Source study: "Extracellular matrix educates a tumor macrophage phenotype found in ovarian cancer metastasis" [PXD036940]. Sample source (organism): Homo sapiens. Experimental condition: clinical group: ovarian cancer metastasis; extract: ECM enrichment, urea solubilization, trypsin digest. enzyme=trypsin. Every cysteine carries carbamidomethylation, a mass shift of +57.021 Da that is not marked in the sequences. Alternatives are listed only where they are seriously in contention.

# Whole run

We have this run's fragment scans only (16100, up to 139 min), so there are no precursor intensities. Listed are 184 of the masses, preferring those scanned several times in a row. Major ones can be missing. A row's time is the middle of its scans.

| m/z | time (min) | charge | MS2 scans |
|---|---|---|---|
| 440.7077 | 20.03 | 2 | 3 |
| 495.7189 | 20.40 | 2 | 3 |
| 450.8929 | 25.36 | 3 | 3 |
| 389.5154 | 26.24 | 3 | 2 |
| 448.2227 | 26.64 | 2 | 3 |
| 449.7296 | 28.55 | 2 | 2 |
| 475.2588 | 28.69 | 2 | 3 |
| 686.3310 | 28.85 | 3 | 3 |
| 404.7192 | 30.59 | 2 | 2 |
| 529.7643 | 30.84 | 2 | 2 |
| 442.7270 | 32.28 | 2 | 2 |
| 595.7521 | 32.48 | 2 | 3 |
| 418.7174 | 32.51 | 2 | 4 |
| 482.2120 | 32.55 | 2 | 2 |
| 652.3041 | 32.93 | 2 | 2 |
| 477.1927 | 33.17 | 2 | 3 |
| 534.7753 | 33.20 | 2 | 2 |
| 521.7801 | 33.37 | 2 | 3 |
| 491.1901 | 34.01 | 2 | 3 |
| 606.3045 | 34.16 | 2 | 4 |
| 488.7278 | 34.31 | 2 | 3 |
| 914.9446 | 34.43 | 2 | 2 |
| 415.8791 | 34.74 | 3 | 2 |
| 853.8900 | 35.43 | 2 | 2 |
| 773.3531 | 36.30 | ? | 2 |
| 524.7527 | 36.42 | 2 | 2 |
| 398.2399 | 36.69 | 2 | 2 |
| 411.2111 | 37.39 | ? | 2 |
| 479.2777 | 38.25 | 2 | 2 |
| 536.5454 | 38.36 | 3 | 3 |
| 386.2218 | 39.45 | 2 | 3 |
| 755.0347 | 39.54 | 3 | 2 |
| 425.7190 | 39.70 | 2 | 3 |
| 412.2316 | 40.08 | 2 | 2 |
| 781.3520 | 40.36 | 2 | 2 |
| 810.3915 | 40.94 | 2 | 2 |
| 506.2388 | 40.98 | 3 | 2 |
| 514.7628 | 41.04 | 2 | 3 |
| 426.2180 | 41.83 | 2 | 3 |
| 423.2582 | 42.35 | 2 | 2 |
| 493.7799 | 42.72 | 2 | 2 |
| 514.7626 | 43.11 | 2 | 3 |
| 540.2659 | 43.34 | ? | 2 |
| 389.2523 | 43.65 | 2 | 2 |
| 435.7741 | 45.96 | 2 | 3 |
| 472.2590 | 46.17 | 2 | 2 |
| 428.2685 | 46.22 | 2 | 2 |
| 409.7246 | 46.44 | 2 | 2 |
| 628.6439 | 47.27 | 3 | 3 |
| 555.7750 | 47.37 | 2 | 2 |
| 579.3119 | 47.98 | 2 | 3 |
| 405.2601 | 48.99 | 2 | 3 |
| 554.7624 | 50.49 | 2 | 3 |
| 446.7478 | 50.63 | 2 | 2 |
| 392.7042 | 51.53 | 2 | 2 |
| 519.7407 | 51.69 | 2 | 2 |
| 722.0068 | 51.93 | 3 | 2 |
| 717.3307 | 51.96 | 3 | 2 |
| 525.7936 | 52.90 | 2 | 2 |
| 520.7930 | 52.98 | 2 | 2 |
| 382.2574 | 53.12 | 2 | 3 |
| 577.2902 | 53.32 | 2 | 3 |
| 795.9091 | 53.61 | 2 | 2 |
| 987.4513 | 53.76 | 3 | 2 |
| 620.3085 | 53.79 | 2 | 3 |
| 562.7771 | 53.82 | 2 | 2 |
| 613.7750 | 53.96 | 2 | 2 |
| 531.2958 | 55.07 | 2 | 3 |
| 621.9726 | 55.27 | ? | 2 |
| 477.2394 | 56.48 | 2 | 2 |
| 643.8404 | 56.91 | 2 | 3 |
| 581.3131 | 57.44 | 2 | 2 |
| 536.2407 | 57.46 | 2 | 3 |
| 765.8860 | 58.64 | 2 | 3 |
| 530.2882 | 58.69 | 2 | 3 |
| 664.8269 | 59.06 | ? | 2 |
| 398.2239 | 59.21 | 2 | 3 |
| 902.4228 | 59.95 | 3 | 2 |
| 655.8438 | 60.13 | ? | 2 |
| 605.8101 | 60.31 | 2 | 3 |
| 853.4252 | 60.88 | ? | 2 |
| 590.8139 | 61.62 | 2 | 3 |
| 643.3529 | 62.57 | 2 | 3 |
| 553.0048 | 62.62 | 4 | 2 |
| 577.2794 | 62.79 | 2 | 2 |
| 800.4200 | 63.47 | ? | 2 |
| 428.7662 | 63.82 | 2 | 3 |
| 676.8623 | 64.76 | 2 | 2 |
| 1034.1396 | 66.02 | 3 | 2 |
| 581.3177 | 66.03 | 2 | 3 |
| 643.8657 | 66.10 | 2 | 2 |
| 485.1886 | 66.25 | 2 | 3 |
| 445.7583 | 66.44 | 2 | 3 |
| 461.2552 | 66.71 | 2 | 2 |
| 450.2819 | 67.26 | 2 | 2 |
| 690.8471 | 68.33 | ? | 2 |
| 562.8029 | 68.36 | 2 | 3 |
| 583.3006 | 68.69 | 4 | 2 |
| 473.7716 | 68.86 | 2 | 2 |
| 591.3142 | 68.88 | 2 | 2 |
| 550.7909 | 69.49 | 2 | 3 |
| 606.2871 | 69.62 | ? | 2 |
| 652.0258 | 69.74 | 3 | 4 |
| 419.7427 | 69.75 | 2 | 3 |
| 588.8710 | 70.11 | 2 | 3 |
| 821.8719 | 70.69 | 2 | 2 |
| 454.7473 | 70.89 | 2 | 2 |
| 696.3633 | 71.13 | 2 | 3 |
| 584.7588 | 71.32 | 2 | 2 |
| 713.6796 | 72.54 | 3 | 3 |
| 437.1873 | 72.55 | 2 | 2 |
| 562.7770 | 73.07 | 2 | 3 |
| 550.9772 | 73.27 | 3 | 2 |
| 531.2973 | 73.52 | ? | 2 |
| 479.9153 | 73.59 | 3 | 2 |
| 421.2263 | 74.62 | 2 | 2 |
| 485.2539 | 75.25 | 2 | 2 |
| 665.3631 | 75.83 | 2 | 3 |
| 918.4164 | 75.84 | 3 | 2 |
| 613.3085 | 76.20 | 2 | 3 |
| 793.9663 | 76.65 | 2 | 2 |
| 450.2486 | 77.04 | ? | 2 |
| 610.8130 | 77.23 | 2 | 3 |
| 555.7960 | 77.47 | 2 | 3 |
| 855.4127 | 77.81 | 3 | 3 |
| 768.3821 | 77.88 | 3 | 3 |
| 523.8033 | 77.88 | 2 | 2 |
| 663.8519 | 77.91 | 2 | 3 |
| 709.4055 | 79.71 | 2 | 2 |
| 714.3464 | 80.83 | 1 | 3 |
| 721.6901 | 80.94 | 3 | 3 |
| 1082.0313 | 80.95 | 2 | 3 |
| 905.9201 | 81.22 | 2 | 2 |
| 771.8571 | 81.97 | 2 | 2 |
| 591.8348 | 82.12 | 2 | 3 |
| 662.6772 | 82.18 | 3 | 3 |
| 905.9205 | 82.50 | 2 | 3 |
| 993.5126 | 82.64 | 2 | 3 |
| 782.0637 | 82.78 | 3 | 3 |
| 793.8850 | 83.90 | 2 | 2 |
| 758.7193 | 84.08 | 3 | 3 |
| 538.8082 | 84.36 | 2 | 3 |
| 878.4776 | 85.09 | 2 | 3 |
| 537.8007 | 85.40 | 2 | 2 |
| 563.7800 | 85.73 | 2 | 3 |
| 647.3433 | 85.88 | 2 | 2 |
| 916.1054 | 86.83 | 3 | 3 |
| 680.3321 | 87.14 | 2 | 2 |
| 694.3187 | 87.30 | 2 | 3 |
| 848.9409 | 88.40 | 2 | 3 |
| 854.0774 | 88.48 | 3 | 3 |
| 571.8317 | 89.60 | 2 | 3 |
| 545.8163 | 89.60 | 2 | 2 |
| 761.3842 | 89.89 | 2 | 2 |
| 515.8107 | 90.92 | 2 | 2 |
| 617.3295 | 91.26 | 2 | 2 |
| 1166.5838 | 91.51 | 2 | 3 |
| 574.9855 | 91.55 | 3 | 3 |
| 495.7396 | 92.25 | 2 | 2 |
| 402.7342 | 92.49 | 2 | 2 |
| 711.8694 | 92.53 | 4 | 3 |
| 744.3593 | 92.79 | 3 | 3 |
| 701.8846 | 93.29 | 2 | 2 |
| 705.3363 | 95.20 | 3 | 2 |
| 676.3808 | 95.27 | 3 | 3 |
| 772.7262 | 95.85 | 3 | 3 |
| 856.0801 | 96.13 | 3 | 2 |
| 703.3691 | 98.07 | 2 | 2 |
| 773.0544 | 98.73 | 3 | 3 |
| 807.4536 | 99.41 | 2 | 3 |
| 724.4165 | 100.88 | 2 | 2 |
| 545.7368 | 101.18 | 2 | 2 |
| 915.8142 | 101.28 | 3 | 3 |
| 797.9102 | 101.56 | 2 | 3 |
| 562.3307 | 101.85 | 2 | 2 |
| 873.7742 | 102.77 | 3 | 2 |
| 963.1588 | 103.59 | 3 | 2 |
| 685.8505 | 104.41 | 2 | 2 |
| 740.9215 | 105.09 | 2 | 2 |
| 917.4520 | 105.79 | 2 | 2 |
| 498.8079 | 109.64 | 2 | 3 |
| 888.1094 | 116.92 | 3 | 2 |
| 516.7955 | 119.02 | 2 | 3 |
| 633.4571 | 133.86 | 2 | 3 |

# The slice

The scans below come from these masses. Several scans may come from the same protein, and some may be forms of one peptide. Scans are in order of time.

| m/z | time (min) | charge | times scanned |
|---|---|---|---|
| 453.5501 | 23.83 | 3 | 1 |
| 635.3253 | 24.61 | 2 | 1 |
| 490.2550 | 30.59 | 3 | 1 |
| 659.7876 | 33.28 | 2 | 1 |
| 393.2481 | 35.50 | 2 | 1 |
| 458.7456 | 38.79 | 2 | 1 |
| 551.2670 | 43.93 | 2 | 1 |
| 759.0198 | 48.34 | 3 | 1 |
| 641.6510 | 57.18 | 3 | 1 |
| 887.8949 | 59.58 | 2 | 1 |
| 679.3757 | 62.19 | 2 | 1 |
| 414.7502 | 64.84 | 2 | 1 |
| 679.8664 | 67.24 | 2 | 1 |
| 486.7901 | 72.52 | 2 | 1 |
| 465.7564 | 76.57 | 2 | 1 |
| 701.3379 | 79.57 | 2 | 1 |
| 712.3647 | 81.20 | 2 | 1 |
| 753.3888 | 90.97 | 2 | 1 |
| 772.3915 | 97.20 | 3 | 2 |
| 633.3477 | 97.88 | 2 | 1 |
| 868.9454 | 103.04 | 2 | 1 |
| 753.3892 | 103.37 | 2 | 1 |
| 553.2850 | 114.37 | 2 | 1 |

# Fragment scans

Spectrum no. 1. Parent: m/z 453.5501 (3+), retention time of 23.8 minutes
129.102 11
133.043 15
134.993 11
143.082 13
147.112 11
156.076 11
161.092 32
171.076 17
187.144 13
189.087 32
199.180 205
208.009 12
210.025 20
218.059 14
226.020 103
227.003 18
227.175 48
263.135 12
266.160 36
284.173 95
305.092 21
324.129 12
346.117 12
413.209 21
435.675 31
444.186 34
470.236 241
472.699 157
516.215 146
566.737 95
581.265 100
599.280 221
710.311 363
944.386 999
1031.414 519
Ion assignments: y1 +K = 147.112, y2 +H = 284.173, y3 +E = 413.209, y4 +G = 470.236, y5 +E = 599.280, y7 2+ +CQ = 444.186, y8 +G = 944.386, y8 2+ = 472.699, y9 +S = 1031.414, y9 2+ = 516.215, y10 2+ +T = 566.737, b2 +LL = 227.175, y1-H2O = 129.102, y2-H2O = 266.160, y5-H2O = 581.265, y6-NH3 = 710.311, y7-NH3 2+ = 435.675, a2 = 199.180, internal TS-CO = 161.092, internal TS-H2O = 171.076, internal TS = 189.087, internal GC = 218.059, internal SGC = 305.092, internal GEH = 324.129, internal GCQ = 346.117, Imm-C(cam) = 133.043
Candidate peptides:
  LLTSGCQEGEHK | 99%

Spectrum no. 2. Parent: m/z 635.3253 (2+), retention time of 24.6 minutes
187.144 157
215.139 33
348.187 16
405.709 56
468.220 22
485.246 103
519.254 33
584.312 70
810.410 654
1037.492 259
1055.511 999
Ion assignments: y3 +SNK = 348.187, y4 +H = 485.246, y5 +V = 584.312, y7 +PE = 810.410, y7 2+ = 405.709, y10 +SGT = 1055.511, b2 +TL = 215.139, y4-NH3 = 468.220, y10-H2O = 1037.492, y10-H2O 2+ = 519.254, a2 = 187.144
Candidate peptides:
  TLSGTPEVHSNK | 90%

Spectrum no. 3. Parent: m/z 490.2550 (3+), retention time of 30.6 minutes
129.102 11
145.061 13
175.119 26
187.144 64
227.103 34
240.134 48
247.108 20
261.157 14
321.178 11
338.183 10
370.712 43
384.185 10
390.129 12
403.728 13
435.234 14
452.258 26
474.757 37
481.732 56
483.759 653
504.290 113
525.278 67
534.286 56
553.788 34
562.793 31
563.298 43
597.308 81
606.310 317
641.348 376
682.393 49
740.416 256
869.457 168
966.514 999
Ion assignments: y1 +R = 175.119, y4 +SNK = 504.290, y5 +H = 641.348, y5 2+ = 321.178, y6 +V = 740.416, y6 2+ = 370.712, y7 +E = 869.457, y7 2+ = 435.234, y8 +P = 966.514, y8 2+ = 483.759, y9 2+ +T = 534.286, y10 2+ +G = 562.793, y11 2+ +S = 606.310, b1 +[+43.0058]-T = 145.061, y8-H2O 2+ = 474.757, y9-H2O 2+ = 525.278, y10-H2O 2+ = 553.788, y11-H2O 2+ = 597.308, b2-H2O = 240.134, b4-H2O = 384.185, internal PE = 227.103, y10 2+ iso1 = 563.298
Candidate peptides:
  [+43.0058]-TLSGTPEVHSNKR | 90%

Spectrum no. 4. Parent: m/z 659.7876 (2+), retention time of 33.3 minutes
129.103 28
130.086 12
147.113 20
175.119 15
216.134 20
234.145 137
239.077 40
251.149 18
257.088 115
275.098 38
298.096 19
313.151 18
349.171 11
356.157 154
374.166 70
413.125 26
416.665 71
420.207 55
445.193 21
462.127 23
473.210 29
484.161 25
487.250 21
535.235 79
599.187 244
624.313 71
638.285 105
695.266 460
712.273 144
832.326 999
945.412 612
Ion assignments: y1 +K = 147.113, y2 +S = 234.145, y3 +D = 349.171, y4 +A = 420.207, y5 +D = 535.235, y6 +C = 695.266, y7 +H = 832.326, y7 2+ = 416.665, y8 +I = 945.412, y8 2+ = 473.210, b3 +[+43.0058]-GSS = 275.098, b4 +V = 374.166, b5 +I = 487.250, b6 +H = 624.313, y1-H2O = 129.103, y1-NH3 = 130.086, y2-H2O = 216.134, b3-H2O = 257.088, b4-H2O = 356.157, internal IH = 251.149, internal HC = 298.096, internal HCD = 413.125, internal CDAD = 462.127, internal HCDA = 484.161
Candidate peptides:
  [+43.0058]-GSSVIHCDADSK | 85%

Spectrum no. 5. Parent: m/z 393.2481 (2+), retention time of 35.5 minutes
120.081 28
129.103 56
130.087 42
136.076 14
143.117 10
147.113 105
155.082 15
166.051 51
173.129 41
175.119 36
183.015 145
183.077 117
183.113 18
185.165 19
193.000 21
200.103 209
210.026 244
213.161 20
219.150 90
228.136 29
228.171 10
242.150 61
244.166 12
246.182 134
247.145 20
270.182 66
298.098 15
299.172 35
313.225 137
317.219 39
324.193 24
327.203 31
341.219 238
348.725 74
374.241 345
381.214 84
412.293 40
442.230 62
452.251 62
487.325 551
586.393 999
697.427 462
Ion assignments: y1 +K = 147.113, y2 +V = 246.182, y3 +A = 317.219, y4 +G = 374.241, y5 +L = 487.325, y5 2+ = 244.166, y6 +V = 586.393, b2 +AQ = 200.103, b3 +V = 299.172, y1-H2O = 129.103, y1-NH3 = 130.087, y2-H2O = 228.171, y7-NH3 = 697.427, b2-NH3 = 183.077, b5-NH3 = 452.251, internal VL-CO = 185.165, internal VL = 213.161, internal QV = 228.136, internal LGA = 242.150, internal VLG = 270.182, internal QVL = 341.219
Candidate peptides:
  AQVLGAVK | 99%

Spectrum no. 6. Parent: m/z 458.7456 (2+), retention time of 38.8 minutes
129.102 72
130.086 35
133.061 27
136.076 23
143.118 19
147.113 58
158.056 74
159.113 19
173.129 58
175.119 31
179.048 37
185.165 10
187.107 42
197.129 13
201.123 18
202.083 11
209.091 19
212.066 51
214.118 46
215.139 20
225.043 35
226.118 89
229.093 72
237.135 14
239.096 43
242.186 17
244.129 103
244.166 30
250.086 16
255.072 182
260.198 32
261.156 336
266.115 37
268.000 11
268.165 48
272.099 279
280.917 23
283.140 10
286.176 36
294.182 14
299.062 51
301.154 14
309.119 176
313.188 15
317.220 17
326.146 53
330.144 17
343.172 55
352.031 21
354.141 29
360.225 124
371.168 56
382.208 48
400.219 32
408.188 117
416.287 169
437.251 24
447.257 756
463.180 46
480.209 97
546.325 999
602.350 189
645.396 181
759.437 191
Ion assignments: y1 +K = 147.113, y2 +N = 261.156, y3 +V = 360.225, y4 +S = 447.257, y5 +V = 546.325, y6 +V = 645.396, y7 +N = 759.437, b1 +[+43.0058]-N = 158.056, b2 +N = 272.099, b3 +V = 371.168, y1-H2O = 129.102, y1-NH3 = 130.086, y2-NH3 = 244.129, b2-NH3 = 255.072, b3-NH3 = 354.141, a3 = 343.172, internal VS-CO = 159.113, internal VS = 187.107, internal NV = 214.118, internal VVS-H2O = 268.165, internal SVN-H2O = 283.140, internal VVS = 286.176, internal SVN = 301.154, internal NVV = 313.188, internal NVVS = 400.219
Candidate peptides:
  [+43.0058]-NNVVSVNK | 85%

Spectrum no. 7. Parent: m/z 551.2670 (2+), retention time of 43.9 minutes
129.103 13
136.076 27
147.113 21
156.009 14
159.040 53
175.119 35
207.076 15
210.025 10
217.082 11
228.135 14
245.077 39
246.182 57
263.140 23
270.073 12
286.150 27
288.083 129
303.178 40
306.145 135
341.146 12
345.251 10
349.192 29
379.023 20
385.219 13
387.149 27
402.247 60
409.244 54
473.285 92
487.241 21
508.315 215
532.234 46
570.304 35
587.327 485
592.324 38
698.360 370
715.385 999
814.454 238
Ion assignments: y1 +R = 175.119, y2 +Q = 303.178, y3 +V = 402.247, y4 +A = 473.285, y5 +N = 587.327, y6 +Q = 715.385, y7 +V = 814.454, b1 +[+43.0058]-D = 159.040, b2 +E = 288.083, b3 +V = 387.149, y2-NH3 = 286.150, y3-NH3 = 385.219, y5-NH3 = 570.304, y6-NH3 = 698.360, b2-H2O = 270.073, internal VQ = 228.135
Candidate peptides:
  [+43.0058]-DEVQNAVQR | 90%

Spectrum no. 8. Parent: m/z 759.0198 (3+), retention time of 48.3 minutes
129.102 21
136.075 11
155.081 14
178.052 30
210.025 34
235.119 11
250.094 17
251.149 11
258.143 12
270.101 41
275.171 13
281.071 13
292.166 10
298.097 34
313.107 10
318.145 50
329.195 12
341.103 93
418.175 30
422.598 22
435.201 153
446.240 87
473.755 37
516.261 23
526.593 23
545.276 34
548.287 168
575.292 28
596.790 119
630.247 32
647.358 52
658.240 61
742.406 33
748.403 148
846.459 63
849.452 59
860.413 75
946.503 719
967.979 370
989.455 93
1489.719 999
Ion assignments: y2 +QK = 275.171, y3 +C = 435.201, y4 +I = 548.287, y5 +V = 647.358, y6 +T = 748.403, y7 +T = 849.452, y8 +P = 946.503, y8 2+ = 473.755, y13 = 1489.719, y17 2+ = 967.979, b2 +[+43.0058]-CH = 341.103, b5 +PGY = 658.240, y1-H2O = 129.102, y2-NH3 = 258.143, y3-NH3 = 418.175, a2 = 313.107, a5 = 630.247, internal PG = 155.081, internal HP = 235.119, internal YK = 292.166, internal PGY = 318.145, internal PGYK = 446.240, Imm-Y = 136.075
Candidate peptides:
  [+43.0058]-CHPGYKPTTDEPTTVICQK | 85%

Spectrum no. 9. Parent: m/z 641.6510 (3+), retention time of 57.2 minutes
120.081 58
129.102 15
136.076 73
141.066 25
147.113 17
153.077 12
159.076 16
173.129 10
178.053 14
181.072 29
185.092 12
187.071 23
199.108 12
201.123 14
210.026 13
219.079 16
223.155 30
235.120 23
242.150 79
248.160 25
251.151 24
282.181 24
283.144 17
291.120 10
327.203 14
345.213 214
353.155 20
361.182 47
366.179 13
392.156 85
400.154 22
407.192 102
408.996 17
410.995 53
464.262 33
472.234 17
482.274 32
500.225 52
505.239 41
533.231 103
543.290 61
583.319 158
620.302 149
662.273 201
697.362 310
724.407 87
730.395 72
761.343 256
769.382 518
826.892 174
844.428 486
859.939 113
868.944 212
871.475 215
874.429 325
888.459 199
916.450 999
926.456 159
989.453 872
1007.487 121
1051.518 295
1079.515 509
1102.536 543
Ion assignments: y1 +K = 147.113, y2 +T = 248.160, y3 +P = 345.213, y4 +H = 482.274, y5 +T = 583.319, y6 +N = 697.362, y7 +F = 844.428, y8 +Y = 1007.487, y14 2+ = 868.944, y15 2+ +D = 926.456, b2 +AD = 187.071, b5 +TVR = 543.290, b7 +PE = 769.382, b8 +F = 916.450, b9 +Y = 1079.515, y1-H2O = 129.102, y3-H2O = 327.203, y4-H2O = 464.262, y14-H2O 2+ = 859.939, a2 = 159.076, a8 = 888.459, a9 = 1051.518, internal TV-CO = 173.129, internal PT = 199.108, internal TV = 201.123, internal HP = 235.120, internal NTH = 353.155, internal FNTH = 500.225, Imm-F = 120.081, Imm-Y = 136.076
Candidate peptides:
  ADTVRPEFYFNTHPTK | 99%

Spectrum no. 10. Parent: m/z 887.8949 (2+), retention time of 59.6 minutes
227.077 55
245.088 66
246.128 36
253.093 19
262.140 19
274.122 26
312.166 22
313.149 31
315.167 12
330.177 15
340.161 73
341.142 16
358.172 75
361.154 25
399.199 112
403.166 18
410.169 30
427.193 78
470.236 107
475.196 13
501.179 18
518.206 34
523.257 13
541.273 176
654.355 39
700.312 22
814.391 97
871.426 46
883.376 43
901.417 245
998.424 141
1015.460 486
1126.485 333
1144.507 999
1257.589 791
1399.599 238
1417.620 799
Ion assignments: y2 +DK = 262.140, y3 +H = 399.199, y4 +A = 470.236, y5 +A = 541.273, y6 +I = 654.355, y7 +C = 814.391, y8 +S = 901.417, y9 +N = 1015.460, y10 +E = 1144.507, y11 +I = 1257.589, y12 +C = 1417.620, b2 +[+43.0058]-NS = 245.088, b3 +L = 358.172, b4 +C = 518.206, y5-H2O = 523.257, y10-H2O = 1126.485, y12-H2O = 1399.599, y12-H2O 2+ = 700.312, b2-H2O = 227.077, b3-H2O = 340.161, b3-NH3 = 341.142, b4-NH3 = 501.179, a3 = 330.177, internal LC-CO = 246.128, internal HD = 253.093, internal LC = 274.122, internal SLC = 361.154, internal CIE = 403.166, internal NSCI = 475.196
Candidate peptides:
  [+43.0058]-NSLCIENSCIAAHDK | 80%

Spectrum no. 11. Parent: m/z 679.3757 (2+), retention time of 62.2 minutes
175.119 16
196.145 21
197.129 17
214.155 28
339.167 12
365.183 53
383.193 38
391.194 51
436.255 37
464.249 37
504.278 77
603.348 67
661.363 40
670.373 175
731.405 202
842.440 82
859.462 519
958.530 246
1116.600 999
Ion assignments: y1 +R = 175.119, y3 +SE = 391.194, y4 +I = 504.278, y5 +V = 603.348, y6 +Q = 731.405, y7 +Q = 859.462, y8 +V = 958.530, y10 +GT = 1116.600, y7-NH3 = 842.440, b4-NH3 = 383.193, a2 = 214.155, precursor-H2O 2+ = 670.373
Candidate peptides:
  QLGTVQQVISER | 99%

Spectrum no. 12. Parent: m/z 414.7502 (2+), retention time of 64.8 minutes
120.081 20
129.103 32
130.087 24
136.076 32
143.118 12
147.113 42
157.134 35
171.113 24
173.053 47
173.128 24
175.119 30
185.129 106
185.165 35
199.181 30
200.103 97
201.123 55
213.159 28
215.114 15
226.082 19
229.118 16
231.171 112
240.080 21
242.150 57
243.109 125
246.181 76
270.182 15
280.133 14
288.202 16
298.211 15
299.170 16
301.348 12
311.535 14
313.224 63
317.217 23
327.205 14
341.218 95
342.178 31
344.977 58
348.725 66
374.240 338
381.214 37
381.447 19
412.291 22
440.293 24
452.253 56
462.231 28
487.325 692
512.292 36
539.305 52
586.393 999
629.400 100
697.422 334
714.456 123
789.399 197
Relative to scan 5, this peptide measures about 43.00 Da heavier. Recurring here: that scan's y1, y2, y3, y4, y5 and y6. Shifted by that mass: scan 5's b2 to 243.109, b3 to 342.178.
Ion assignments: y1 +K = 147.113, y2 +V = 246.181, y3 +A = 317.217, y4 +G = 374.240, y5 +L = 487.325, y6 +V = 586.393, y7 +Q = 714.456, b2 +[+43.0058]-AQ = 243.109, b3 +V = 342.178, y1-H2O = 129.103, y1-NH3 = 130.087, y7-NH3 = 697.422, b2-NH3 = 226.082, a2 = 215.114, internal LG-CO = 143.118, internal LG = 171.113, internal VL-CO = 185.165, internal VL = 213.159, internal LGA = 242.150, internal VLG = 270.182, internal QVL = 341.218
Candidate peptides:
  [+43.0058]-AQVLGAVK | 85%

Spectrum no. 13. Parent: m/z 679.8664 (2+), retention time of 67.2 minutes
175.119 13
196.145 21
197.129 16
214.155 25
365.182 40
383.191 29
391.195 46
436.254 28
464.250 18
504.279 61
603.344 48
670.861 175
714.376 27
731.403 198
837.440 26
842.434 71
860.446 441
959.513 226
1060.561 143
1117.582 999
Relative to scan 11, this peptide measures about 0.98 Da heavier. The peaks in common include scan 11's y1, y3, y4, y5 and y6. Shifted by that mass: that scan's y7 to 860.446, y8 to 959.513, y10 to 1117.582.
Ion assignments: y1 +R = 175.119, y3 +SE = 391.195, y4 +I = 504.279, y5 +V = 603.344, y6 +Q = 731.403, y7 +Q[+0.9840] = 860.446, y8 +V = 959.513, y9 +T = 1060.561, y10 +G = 1117.582, y6-NH3 = 714.376, y7-H2O = 842.434, b4-NH3 = 383.191, b8-H2O = 837.440, a2 = 214.155, precursor-H2O 2+ = 670.861
Candidate peptides:
  QLGTVQ[+0.9840]QVISER | 98%

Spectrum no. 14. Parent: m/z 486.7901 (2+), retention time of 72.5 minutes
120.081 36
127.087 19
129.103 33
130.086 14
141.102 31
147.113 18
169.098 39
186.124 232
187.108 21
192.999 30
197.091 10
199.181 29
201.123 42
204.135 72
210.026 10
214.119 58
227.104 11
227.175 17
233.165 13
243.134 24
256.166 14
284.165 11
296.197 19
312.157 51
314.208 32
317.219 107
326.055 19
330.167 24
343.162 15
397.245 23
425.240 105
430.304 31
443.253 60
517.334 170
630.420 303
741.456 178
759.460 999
Ion assignments: y1 +K = 147.113, y2 +G = 204.135, y3 +L = 317.219, y4 +L = 430.304, y5 +S = 517.334, y6 +L = 630.420, y7 +E = 759.460, b2 +NV = 214.119, b3 +E = 343.162, y1-H2O = 129.103, y1-NH3 = 130.086, y2-NH3 = 187.108, y7-H2O = 741.456, b2-NH3 = 197.091, a2 = 186.124, internal LL-CO = 199.181, internal LS = 201.123, internal LL = 227.175, internal EL = 243.134, internal LSL-H2O = 296.197, internal ELS-H2O = 312.157, internal LSL = 314.208, internal ELS = 330.167, internal ELSL = 443.253
Candidate peptides:
  NVELSLLGK | 99%

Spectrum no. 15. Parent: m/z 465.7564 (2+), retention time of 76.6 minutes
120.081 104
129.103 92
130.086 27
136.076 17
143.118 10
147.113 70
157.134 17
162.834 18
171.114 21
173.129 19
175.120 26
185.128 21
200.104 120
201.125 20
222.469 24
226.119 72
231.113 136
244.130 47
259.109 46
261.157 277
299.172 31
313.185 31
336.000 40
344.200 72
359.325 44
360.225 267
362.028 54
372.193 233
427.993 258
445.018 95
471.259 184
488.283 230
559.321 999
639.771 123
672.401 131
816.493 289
Ion assignments: y1 +K = 147.113, y2 +N = 261.157, y3 +V = 360.225, y4 +Q = 488.283, y5 +A = 559.321, y6 +L = 672.401, b2 +[-17.0265]-QF = 259.109, b3 +L = 372.193, y1-H2O = 129.103, y1-NH3 = 130.086, y2-NH3 = 244.130, y4-NH3 = 471.259, a2 = 231.113, a3 = 344.200, internal LA-CO = 157.134, internal LA = 185.128, internal AQ = 200.104, internal AQV = 299.172, internal LAQ = 313.185, Imm-F = 120.081
Candidate peptides:
  [-17.0265]-QFLAQVNK | 99%

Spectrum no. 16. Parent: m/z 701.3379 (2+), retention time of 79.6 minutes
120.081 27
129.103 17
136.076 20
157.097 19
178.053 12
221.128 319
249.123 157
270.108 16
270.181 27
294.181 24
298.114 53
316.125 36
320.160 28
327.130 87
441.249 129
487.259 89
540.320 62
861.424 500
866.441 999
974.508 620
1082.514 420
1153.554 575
Ion assignments: y2 +FK = 294.181, y3 +F = 441.249, y4 +V = 540.320, y7 +PND = 866.441, y9 +SE = 1082.514, y10 +A = 1153.554, b2 +TF = 249.123, b3 +A = 320.160, y1-H2O = 129.103, a2 = 221.128, internal PND = 327.130, Imm-F = 120.081
Candidate peptides:
  TFASEPNDVFFK | 99%

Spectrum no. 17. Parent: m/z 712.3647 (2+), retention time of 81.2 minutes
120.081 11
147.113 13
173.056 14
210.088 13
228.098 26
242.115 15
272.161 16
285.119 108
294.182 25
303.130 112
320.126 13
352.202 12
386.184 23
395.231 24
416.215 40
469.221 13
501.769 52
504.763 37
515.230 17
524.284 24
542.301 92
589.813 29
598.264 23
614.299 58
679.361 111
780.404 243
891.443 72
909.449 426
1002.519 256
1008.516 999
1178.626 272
Ion assignments: y1 +K = 147.113, y2 +F = 294.182, y3 +T = 395.231, y4 +F = 542.301, y5 +H = 679.361, y6 +T = 780.404, y7 +E = 909.449, y8 +V = 1008.516, y8 2+ = 504.763, y10 +GI = 1178.626, y10 2+ = 589.813, b3 +[+43.0058]-TTG = 303.130, b4 +I = 416.215, y4-H2O = 524.284, y7-H2O = 891.443, b2-H2O = 228.098, b3-H2O = 285.119, internal TGI = 272.161, internal THF = 386.184, internal ETHF = 515.230, Imm-F = 120.081
Candidate peptides:
  [+43.0058]-TTGIVETHFTFK | 85%

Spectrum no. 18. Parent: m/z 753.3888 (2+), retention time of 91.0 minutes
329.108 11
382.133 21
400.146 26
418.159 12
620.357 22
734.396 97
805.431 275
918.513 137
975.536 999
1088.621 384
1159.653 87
Ion assignments: y5 = 620.357, y6 +N = 734.396, y7 +A = 805.431, y8 +L = 918.513, y9 +G = 975.536, y10 +L = 1088.621, y11 +A = 1159.653, b5 = 418.159, b4-H2O = 329.108, b5-H2O = 400.146
Candidate peptides:
  DGSSALGLANFNAIR | 99%

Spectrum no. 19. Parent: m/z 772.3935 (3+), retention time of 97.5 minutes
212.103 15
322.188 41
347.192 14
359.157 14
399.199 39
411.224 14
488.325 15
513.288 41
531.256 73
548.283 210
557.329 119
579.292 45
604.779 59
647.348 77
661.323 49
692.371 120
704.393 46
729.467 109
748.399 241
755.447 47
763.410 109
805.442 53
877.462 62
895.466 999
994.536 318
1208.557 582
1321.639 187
Ion assignments: y2 +FR = 322.188, y4 +PE = 548.283, y5 +V = 647.348, y6 +T = 748.399, y7 +F = 895.466, y8 +V = 994.536, b5 = 579.292, b6 +I = 692.371, b7 +A = 763.410, b11 = 1208.557, b11 2+ = 604.779, b12 +L = 1321.639, b12 2+ = 661.323, y4-NH3 = 531.256, y7-H2O = 877.462
Candidate peptides:
  AELQHIATDDNLVFTVPEFR | 99%

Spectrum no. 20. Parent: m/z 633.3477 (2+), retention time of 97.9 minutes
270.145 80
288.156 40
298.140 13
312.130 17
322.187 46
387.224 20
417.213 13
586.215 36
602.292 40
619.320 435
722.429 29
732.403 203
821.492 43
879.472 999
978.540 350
Ion assignments: y2 +FR = 322.187, y5 +PAE = 619.320, y6 +I = 732.403, y7 +F = 879.472, y8 +V = 978.540, b3 +SSL = 288.156, b4 +V = 387.224, y5-NH3 = 602.292, b3-H2O = 270.145, internal PAE = 298.140
Candidate peptides:
  SSLVFIPAEFR | 99%

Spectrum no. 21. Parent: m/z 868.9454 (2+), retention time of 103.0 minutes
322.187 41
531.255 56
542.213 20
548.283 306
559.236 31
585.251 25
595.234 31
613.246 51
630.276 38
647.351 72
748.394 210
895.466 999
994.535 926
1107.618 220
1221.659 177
Against scan 19, this peptide measures about 578.28 Da lighter. The peaks in common include that scan's y2, y4, y5, y6, y7 and y8. Shifted by that mass: scan 19's b11 to 630.276 (b6 here).
Ion assignments: y2 +FR = 322.187, y4 +PE = 548.283, y5 +V = 647.351, y6 +T = 748.394, y7 +F = 895.466, y8 +V = 994.535, y9 +L = 1107.618, y10 +N = 1221.659, b6 = 630.276, y4-NH3 = 531.255, b6-NH3 = 613.246
Candidate peptides:
  IATDDNLVFTVPEFR | 99%

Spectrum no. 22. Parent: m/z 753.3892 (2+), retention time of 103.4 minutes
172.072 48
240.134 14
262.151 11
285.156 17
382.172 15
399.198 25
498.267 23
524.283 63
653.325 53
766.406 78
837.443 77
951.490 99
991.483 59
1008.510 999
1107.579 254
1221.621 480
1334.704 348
Ion assignments: y2 +SR = 262.151, y4 +YV = 524.283, y5 +E = 653.325, y6 +L = 766.406, y7 +A = 837.443, y8 +N = 951.490, y9 +G = 1008.510, y10 +V = 1107.579, y11 +N = 1221.621, y12 +I = 1334.704, b1 +[+43.0058]-Q = 172.072, b2 +I = 285.156, b3 +N = 399.198, b4 +V = 498.267, y9-NH3 = 991.483, b3-NH3 = 382.172
Candidate peptides:
  [+43.0058]-QINVGNALEYVSR | 80%

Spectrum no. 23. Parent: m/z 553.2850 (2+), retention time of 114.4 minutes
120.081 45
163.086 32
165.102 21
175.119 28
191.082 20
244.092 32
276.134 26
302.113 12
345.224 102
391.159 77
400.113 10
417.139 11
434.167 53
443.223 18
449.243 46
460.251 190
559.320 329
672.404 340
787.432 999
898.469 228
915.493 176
Ion assignments: y1 +R = 175.119, y3 +AV = 345.224, y4 +D = 460.251, y5 +V = 559.320, y6 +L = 672.404, y7 +D = 787.432, y8 +Q = 915.493, b1 +[+43.0058]-F = 191.082, b3 +QD = 434.167, y4-NH3 = 443.223, y8-NH3 = 898.469, y8-H2O 2+ = 449.243, b2-NH3 = 302.113, b3-NH3 = 417.139, a1 = 163.086, internal QD = 244.092, Imm-F = 120.081
Candidate peptides:
  [+43.0058]-FQDLVDAVR | 80%

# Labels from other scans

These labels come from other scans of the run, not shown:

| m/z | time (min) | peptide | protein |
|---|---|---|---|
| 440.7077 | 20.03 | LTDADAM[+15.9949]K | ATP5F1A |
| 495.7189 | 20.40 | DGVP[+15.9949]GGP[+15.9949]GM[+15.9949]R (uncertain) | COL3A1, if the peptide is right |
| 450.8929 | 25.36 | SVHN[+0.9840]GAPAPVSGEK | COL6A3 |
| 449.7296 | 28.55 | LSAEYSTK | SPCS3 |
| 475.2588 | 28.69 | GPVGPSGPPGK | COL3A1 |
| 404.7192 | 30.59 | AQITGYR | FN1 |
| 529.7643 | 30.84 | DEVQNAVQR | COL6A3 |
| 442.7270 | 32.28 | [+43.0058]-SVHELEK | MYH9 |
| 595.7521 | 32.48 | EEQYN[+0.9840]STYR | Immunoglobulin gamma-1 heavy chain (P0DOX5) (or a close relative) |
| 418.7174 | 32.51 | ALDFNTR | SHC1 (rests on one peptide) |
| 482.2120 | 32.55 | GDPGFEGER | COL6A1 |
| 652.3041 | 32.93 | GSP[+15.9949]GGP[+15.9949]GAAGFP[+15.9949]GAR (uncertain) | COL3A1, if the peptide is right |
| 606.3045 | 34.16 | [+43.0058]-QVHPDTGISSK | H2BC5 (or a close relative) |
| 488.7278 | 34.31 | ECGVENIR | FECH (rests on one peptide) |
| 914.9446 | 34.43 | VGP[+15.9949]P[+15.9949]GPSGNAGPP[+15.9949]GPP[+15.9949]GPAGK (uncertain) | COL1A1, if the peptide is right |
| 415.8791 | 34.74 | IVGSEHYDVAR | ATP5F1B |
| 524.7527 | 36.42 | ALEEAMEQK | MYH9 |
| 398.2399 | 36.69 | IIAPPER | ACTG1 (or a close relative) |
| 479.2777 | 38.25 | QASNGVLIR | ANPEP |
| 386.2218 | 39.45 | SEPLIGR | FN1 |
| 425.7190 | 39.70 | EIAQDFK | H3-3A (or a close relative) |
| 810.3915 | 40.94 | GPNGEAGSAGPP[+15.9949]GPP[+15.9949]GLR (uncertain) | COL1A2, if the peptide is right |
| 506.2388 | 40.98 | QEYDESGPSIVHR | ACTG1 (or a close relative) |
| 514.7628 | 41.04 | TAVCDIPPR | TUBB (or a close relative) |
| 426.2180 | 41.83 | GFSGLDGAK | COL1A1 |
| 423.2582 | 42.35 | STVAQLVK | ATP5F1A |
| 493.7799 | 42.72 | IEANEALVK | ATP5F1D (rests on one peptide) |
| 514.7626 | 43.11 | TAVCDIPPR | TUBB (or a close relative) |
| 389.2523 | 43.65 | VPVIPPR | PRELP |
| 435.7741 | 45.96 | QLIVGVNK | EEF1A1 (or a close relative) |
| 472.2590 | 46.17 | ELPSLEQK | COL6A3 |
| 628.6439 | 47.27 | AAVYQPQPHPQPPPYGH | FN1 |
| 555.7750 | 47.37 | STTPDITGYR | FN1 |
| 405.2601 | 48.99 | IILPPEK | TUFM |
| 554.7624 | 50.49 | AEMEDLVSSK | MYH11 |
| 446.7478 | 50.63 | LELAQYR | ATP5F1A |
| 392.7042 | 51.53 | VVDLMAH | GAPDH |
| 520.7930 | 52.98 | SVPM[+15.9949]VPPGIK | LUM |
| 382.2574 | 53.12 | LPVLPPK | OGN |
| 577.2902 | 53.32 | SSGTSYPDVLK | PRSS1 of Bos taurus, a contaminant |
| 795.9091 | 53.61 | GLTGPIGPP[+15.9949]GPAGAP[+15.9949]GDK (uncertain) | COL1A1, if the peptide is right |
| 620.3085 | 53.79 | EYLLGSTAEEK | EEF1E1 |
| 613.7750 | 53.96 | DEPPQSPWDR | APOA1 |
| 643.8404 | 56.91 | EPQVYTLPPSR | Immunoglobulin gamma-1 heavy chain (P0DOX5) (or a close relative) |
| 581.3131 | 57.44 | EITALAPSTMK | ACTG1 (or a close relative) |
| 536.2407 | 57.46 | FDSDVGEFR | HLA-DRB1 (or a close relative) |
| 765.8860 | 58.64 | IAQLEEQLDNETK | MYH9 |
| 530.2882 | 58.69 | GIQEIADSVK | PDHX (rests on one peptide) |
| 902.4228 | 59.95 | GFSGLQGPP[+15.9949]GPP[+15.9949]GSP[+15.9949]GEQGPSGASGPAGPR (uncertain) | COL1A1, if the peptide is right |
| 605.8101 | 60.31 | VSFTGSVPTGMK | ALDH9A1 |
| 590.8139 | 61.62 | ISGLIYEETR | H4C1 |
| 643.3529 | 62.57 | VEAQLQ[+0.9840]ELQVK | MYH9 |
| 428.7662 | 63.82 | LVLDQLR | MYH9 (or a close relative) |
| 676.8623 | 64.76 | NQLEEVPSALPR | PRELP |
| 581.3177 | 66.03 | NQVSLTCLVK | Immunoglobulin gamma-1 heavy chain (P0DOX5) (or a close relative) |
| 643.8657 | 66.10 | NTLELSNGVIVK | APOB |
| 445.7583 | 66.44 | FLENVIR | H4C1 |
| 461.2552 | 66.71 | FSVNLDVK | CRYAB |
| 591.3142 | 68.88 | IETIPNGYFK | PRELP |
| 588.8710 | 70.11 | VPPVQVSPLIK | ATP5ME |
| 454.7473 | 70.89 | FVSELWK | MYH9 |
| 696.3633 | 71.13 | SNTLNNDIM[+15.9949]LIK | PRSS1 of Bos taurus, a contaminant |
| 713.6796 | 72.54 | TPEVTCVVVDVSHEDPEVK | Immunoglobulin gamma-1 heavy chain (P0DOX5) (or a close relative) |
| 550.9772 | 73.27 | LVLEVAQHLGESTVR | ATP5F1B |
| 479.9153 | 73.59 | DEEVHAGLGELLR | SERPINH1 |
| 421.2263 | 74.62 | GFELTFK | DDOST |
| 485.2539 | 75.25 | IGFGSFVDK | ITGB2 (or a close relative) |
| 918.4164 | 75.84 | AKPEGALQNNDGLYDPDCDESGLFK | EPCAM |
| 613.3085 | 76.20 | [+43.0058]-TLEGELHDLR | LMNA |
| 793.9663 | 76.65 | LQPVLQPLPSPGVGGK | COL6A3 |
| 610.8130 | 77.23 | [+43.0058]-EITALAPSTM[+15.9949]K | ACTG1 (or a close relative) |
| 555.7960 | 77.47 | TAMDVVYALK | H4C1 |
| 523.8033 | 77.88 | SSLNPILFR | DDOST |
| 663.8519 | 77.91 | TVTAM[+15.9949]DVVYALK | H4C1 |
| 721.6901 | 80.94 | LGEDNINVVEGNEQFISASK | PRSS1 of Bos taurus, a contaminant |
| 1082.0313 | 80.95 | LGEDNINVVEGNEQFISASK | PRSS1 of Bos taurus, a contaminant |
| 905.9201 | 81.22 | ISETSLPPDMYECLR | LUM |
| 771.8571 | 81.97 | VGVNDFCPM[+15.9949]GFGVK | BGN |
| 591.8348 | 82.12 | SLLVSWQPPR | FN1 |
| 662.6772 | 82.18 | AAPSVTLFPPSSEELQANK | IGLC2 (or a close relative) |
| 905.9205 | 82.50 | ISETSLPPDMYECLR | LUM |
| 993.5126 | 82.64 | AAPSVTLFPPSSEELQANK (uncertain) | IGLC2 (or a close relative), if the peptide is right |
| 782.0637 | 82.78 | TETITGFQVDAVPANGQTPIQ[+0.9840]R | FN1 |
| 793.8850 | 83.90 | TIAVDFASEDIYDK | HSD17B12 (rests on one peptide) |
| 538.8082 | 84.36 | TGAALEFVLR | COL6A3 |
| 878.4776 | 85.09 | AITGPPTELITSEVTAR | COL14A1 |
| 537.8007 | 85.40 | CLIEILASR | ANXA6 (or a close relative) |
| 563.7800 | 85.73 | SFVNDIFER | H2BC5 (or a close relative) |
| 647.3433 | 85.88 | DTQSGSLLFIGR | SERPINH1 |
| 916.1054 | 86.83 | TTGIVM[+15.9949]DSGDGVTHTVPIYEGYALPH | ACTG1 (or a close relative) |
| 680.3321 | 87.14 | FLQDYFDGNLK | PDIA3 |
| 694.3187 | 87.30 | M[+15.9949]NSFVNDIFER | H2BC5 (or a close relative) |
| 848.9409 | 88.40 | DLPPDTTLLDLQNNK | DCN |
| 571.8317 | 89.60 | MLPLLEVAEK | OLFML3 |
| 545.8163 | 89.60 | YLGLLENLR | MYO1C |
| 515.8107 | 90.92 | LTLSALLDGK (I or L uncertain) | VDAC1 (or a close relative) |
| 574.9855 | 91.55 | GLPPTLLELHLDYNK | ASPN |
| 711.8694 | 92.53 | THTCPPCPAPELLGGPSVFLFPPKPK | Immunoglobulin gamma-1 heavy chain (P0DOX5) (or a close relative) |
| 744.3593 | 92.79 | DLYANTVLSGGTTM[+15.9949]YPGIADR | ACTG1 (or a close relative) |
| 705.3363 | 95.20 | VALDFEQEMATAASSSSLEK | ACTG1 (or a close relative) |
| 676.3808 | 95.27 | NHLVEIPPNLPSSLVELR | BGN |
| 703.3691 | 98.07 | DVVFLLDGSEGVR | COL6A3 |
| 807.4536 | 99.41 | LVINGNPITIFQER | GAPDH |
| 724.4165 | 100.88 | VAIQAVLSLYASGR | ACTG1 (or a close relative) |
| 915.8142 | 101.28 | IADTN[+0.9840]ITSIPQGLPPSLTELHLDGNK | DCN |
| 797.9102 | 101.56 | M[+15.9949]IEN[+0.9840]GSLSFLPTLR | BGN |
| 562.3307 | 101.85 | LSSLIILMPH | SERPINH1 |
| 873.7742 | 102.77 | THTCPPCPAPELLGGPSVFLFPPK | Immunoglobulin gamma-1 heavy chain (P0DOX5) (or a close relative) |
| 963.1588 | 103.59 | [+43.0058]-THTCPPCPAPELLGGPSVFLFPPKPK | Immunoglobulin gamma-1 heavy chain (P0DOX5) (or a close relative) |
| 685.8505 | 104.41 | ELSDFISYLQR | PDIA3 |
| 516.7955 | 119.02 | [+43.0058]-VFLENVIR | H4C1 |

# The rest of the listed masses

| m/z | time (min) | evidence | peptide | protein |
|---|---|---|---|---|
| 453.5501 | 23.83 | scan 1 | LLTSGCQEGEHK | OAS3 |
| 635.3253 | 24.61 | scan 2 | TLSGTPEVHSNK | COL6A3 |
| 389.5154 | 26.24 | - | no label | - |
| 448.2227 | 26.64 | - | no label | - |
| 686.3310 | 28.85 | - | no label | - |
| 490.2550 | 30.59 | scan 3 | [+43.0058]-TLSGTPEVHSNKR | COL6A3 |
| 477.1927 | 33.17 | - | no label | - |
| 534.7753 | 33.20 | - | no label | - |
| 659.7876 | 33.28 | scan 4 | [+43.0058]-GSSVIHCDADSK | C4BPA |
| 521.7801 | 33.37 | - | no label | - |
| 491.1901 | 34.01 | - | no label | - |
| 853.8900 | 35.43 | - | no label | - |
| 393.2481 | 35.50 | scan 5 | AQVLGAVK | COL6A3 |
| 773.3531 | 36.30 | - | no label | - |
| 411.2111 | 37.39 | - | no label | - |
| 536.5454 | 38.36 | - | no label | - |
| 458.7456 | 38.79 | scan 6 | [+43.0058]-NNVVSVNK | TGFBI |
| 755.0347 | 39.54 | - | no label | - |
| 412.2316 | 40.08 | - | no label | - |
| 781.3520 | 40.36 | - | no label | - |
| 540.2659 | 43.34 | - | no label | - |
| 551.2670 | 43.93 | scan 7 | [+43.0058]-DEVQNAVQR | COL6A3 |
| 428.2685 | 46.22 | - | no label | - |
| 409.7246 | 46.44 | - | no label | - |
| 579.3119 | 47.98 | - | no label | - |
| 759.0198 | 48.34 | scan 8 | [+43.0058]-CHPGYKPTTDEPTTVICQK | C4BPA |
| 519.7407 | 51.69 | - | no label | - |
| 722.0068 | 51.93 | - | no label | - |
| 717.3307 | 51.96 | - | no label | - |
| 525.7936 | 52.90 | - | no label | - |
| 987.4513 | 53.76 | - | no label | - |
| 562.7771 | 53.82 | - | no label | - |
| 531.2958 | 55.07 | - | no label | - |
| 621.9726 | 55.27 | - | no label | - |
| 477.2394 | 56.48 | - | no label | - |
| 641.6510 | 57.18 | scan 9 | ADTVRPEFYFNTHPTK | COL6A3 |
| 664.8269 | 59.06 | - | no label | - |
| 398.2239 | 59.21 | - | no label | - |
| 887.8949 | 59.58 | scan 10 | [+43.0058]-NSLCIENSCIAAHDK (uncertain) | TGFBI, if the peptide is right |
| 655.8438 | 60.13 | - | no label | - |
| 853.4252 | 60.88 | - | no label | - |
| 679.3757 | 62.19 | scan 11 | QLGTVQQVISER | COL6A3 |
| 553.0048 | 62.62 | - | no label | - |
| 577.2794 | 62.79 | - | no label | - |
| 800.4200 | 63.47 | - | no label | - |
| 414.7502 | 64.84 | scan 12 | [+43.0058]-AQVLGAVK | COL6A3 |
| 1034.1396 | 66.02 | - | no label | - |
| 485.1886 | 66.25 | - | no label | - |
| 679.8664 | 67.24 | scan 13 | QLGTVQ[+0.9840]QVISER | COL6A3 |
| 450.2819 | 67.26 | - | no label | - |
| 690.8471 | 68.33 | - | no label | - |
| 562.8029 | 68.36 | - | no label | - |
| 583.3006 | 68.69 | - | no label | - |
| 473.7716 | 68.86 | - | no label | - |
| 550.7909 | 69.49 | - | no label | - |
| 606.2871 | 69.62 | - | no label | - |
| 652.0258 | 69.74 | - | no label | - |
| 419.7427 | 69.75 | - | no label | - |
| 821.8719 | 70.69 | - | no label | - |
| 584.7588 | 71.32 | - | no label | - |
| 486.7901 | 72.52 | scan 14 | NVELSLLGK | RPL9 |
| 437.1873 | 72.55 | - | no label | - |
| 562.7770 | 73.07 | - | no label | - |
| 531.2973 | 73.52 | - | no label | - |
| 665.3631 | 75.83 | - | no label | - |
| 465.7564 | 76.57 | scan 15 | [-17.0265]-QFLAQVNK | OAS3 |
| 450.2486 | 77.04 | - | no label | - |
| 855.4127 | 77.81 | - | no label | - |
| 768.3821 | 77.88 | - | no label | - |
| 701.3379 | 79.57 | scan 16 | TFASEPNDVFFK | COL6A3 |
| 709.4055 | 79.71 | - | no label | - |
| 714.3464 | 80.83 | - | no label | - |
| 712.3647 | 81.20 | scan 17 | [+43.0058]-TTGIVETHFTFK | GNAI2 (or a close relative) |
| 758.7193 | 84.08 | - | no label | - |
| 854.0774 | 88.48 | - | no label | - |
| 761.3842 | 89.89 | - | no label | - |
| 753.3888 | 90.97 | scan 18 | DGSSALGLANFNAIR | COL6A3 |
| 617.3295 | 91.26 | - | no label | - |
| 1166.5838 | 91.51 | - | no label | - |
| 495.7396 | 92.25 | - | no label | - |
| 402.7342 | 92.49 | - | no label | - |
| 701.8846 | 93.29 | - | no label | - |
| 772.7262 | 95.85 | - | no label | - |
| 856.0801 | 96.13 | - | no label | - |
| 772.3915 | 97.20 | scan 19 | AELQHIATDDNLVFTVPEFR | COL6A3 |
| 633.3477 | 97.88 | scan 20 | SSLVFIPAEFR | COL6A3 |
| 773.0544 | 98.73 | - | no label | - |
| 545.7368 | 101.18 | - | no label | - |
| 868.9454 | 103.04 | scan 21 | IATDDNLVFTVPEFR | COL6A3 |
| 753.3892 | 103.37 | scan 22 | [+43.0058]-QINVGNALEYVSR (uncertain) | COL6A3, if the peptide is right |
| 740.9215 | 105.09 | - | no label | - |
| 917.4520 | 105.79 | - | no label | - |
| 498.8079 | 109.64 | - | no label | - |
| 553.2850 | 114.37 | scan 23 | [+43.0058]-FQDLVDAVR (uncertain) | THBS1, if the peptide is right |
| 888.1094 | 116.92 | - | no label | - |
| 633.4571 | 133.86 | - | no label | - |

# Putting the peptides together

- Scans 1 and 15: 2 peptides of 2'-5'-oligoadenylate synthase 3 (OAS3, Q9Y6K5). These scans cover residues 569-580 and 768-775 of its 1087 residues.
- Scans 2, 3, 5, 7, 9, 11, 12, 13, 16, 18, 19, 20 and 21: 11 peptides of Collagen alpha-3(VI) chain (COL6A3, P12111). These scans cover residues 303-310, 387-406, 451-465, 490-505, 599-609, 626-638, 1193-1204, 1293-1301 and 2785-2796 of its 3177 residues. Scan 22 may belong here too.
- Scans 4 and 8: 2 peptides of C4b-binding protein alpha chain (C4BPA, P04003). These scans cover residues 275-286 and 332-350 of its 597 residues.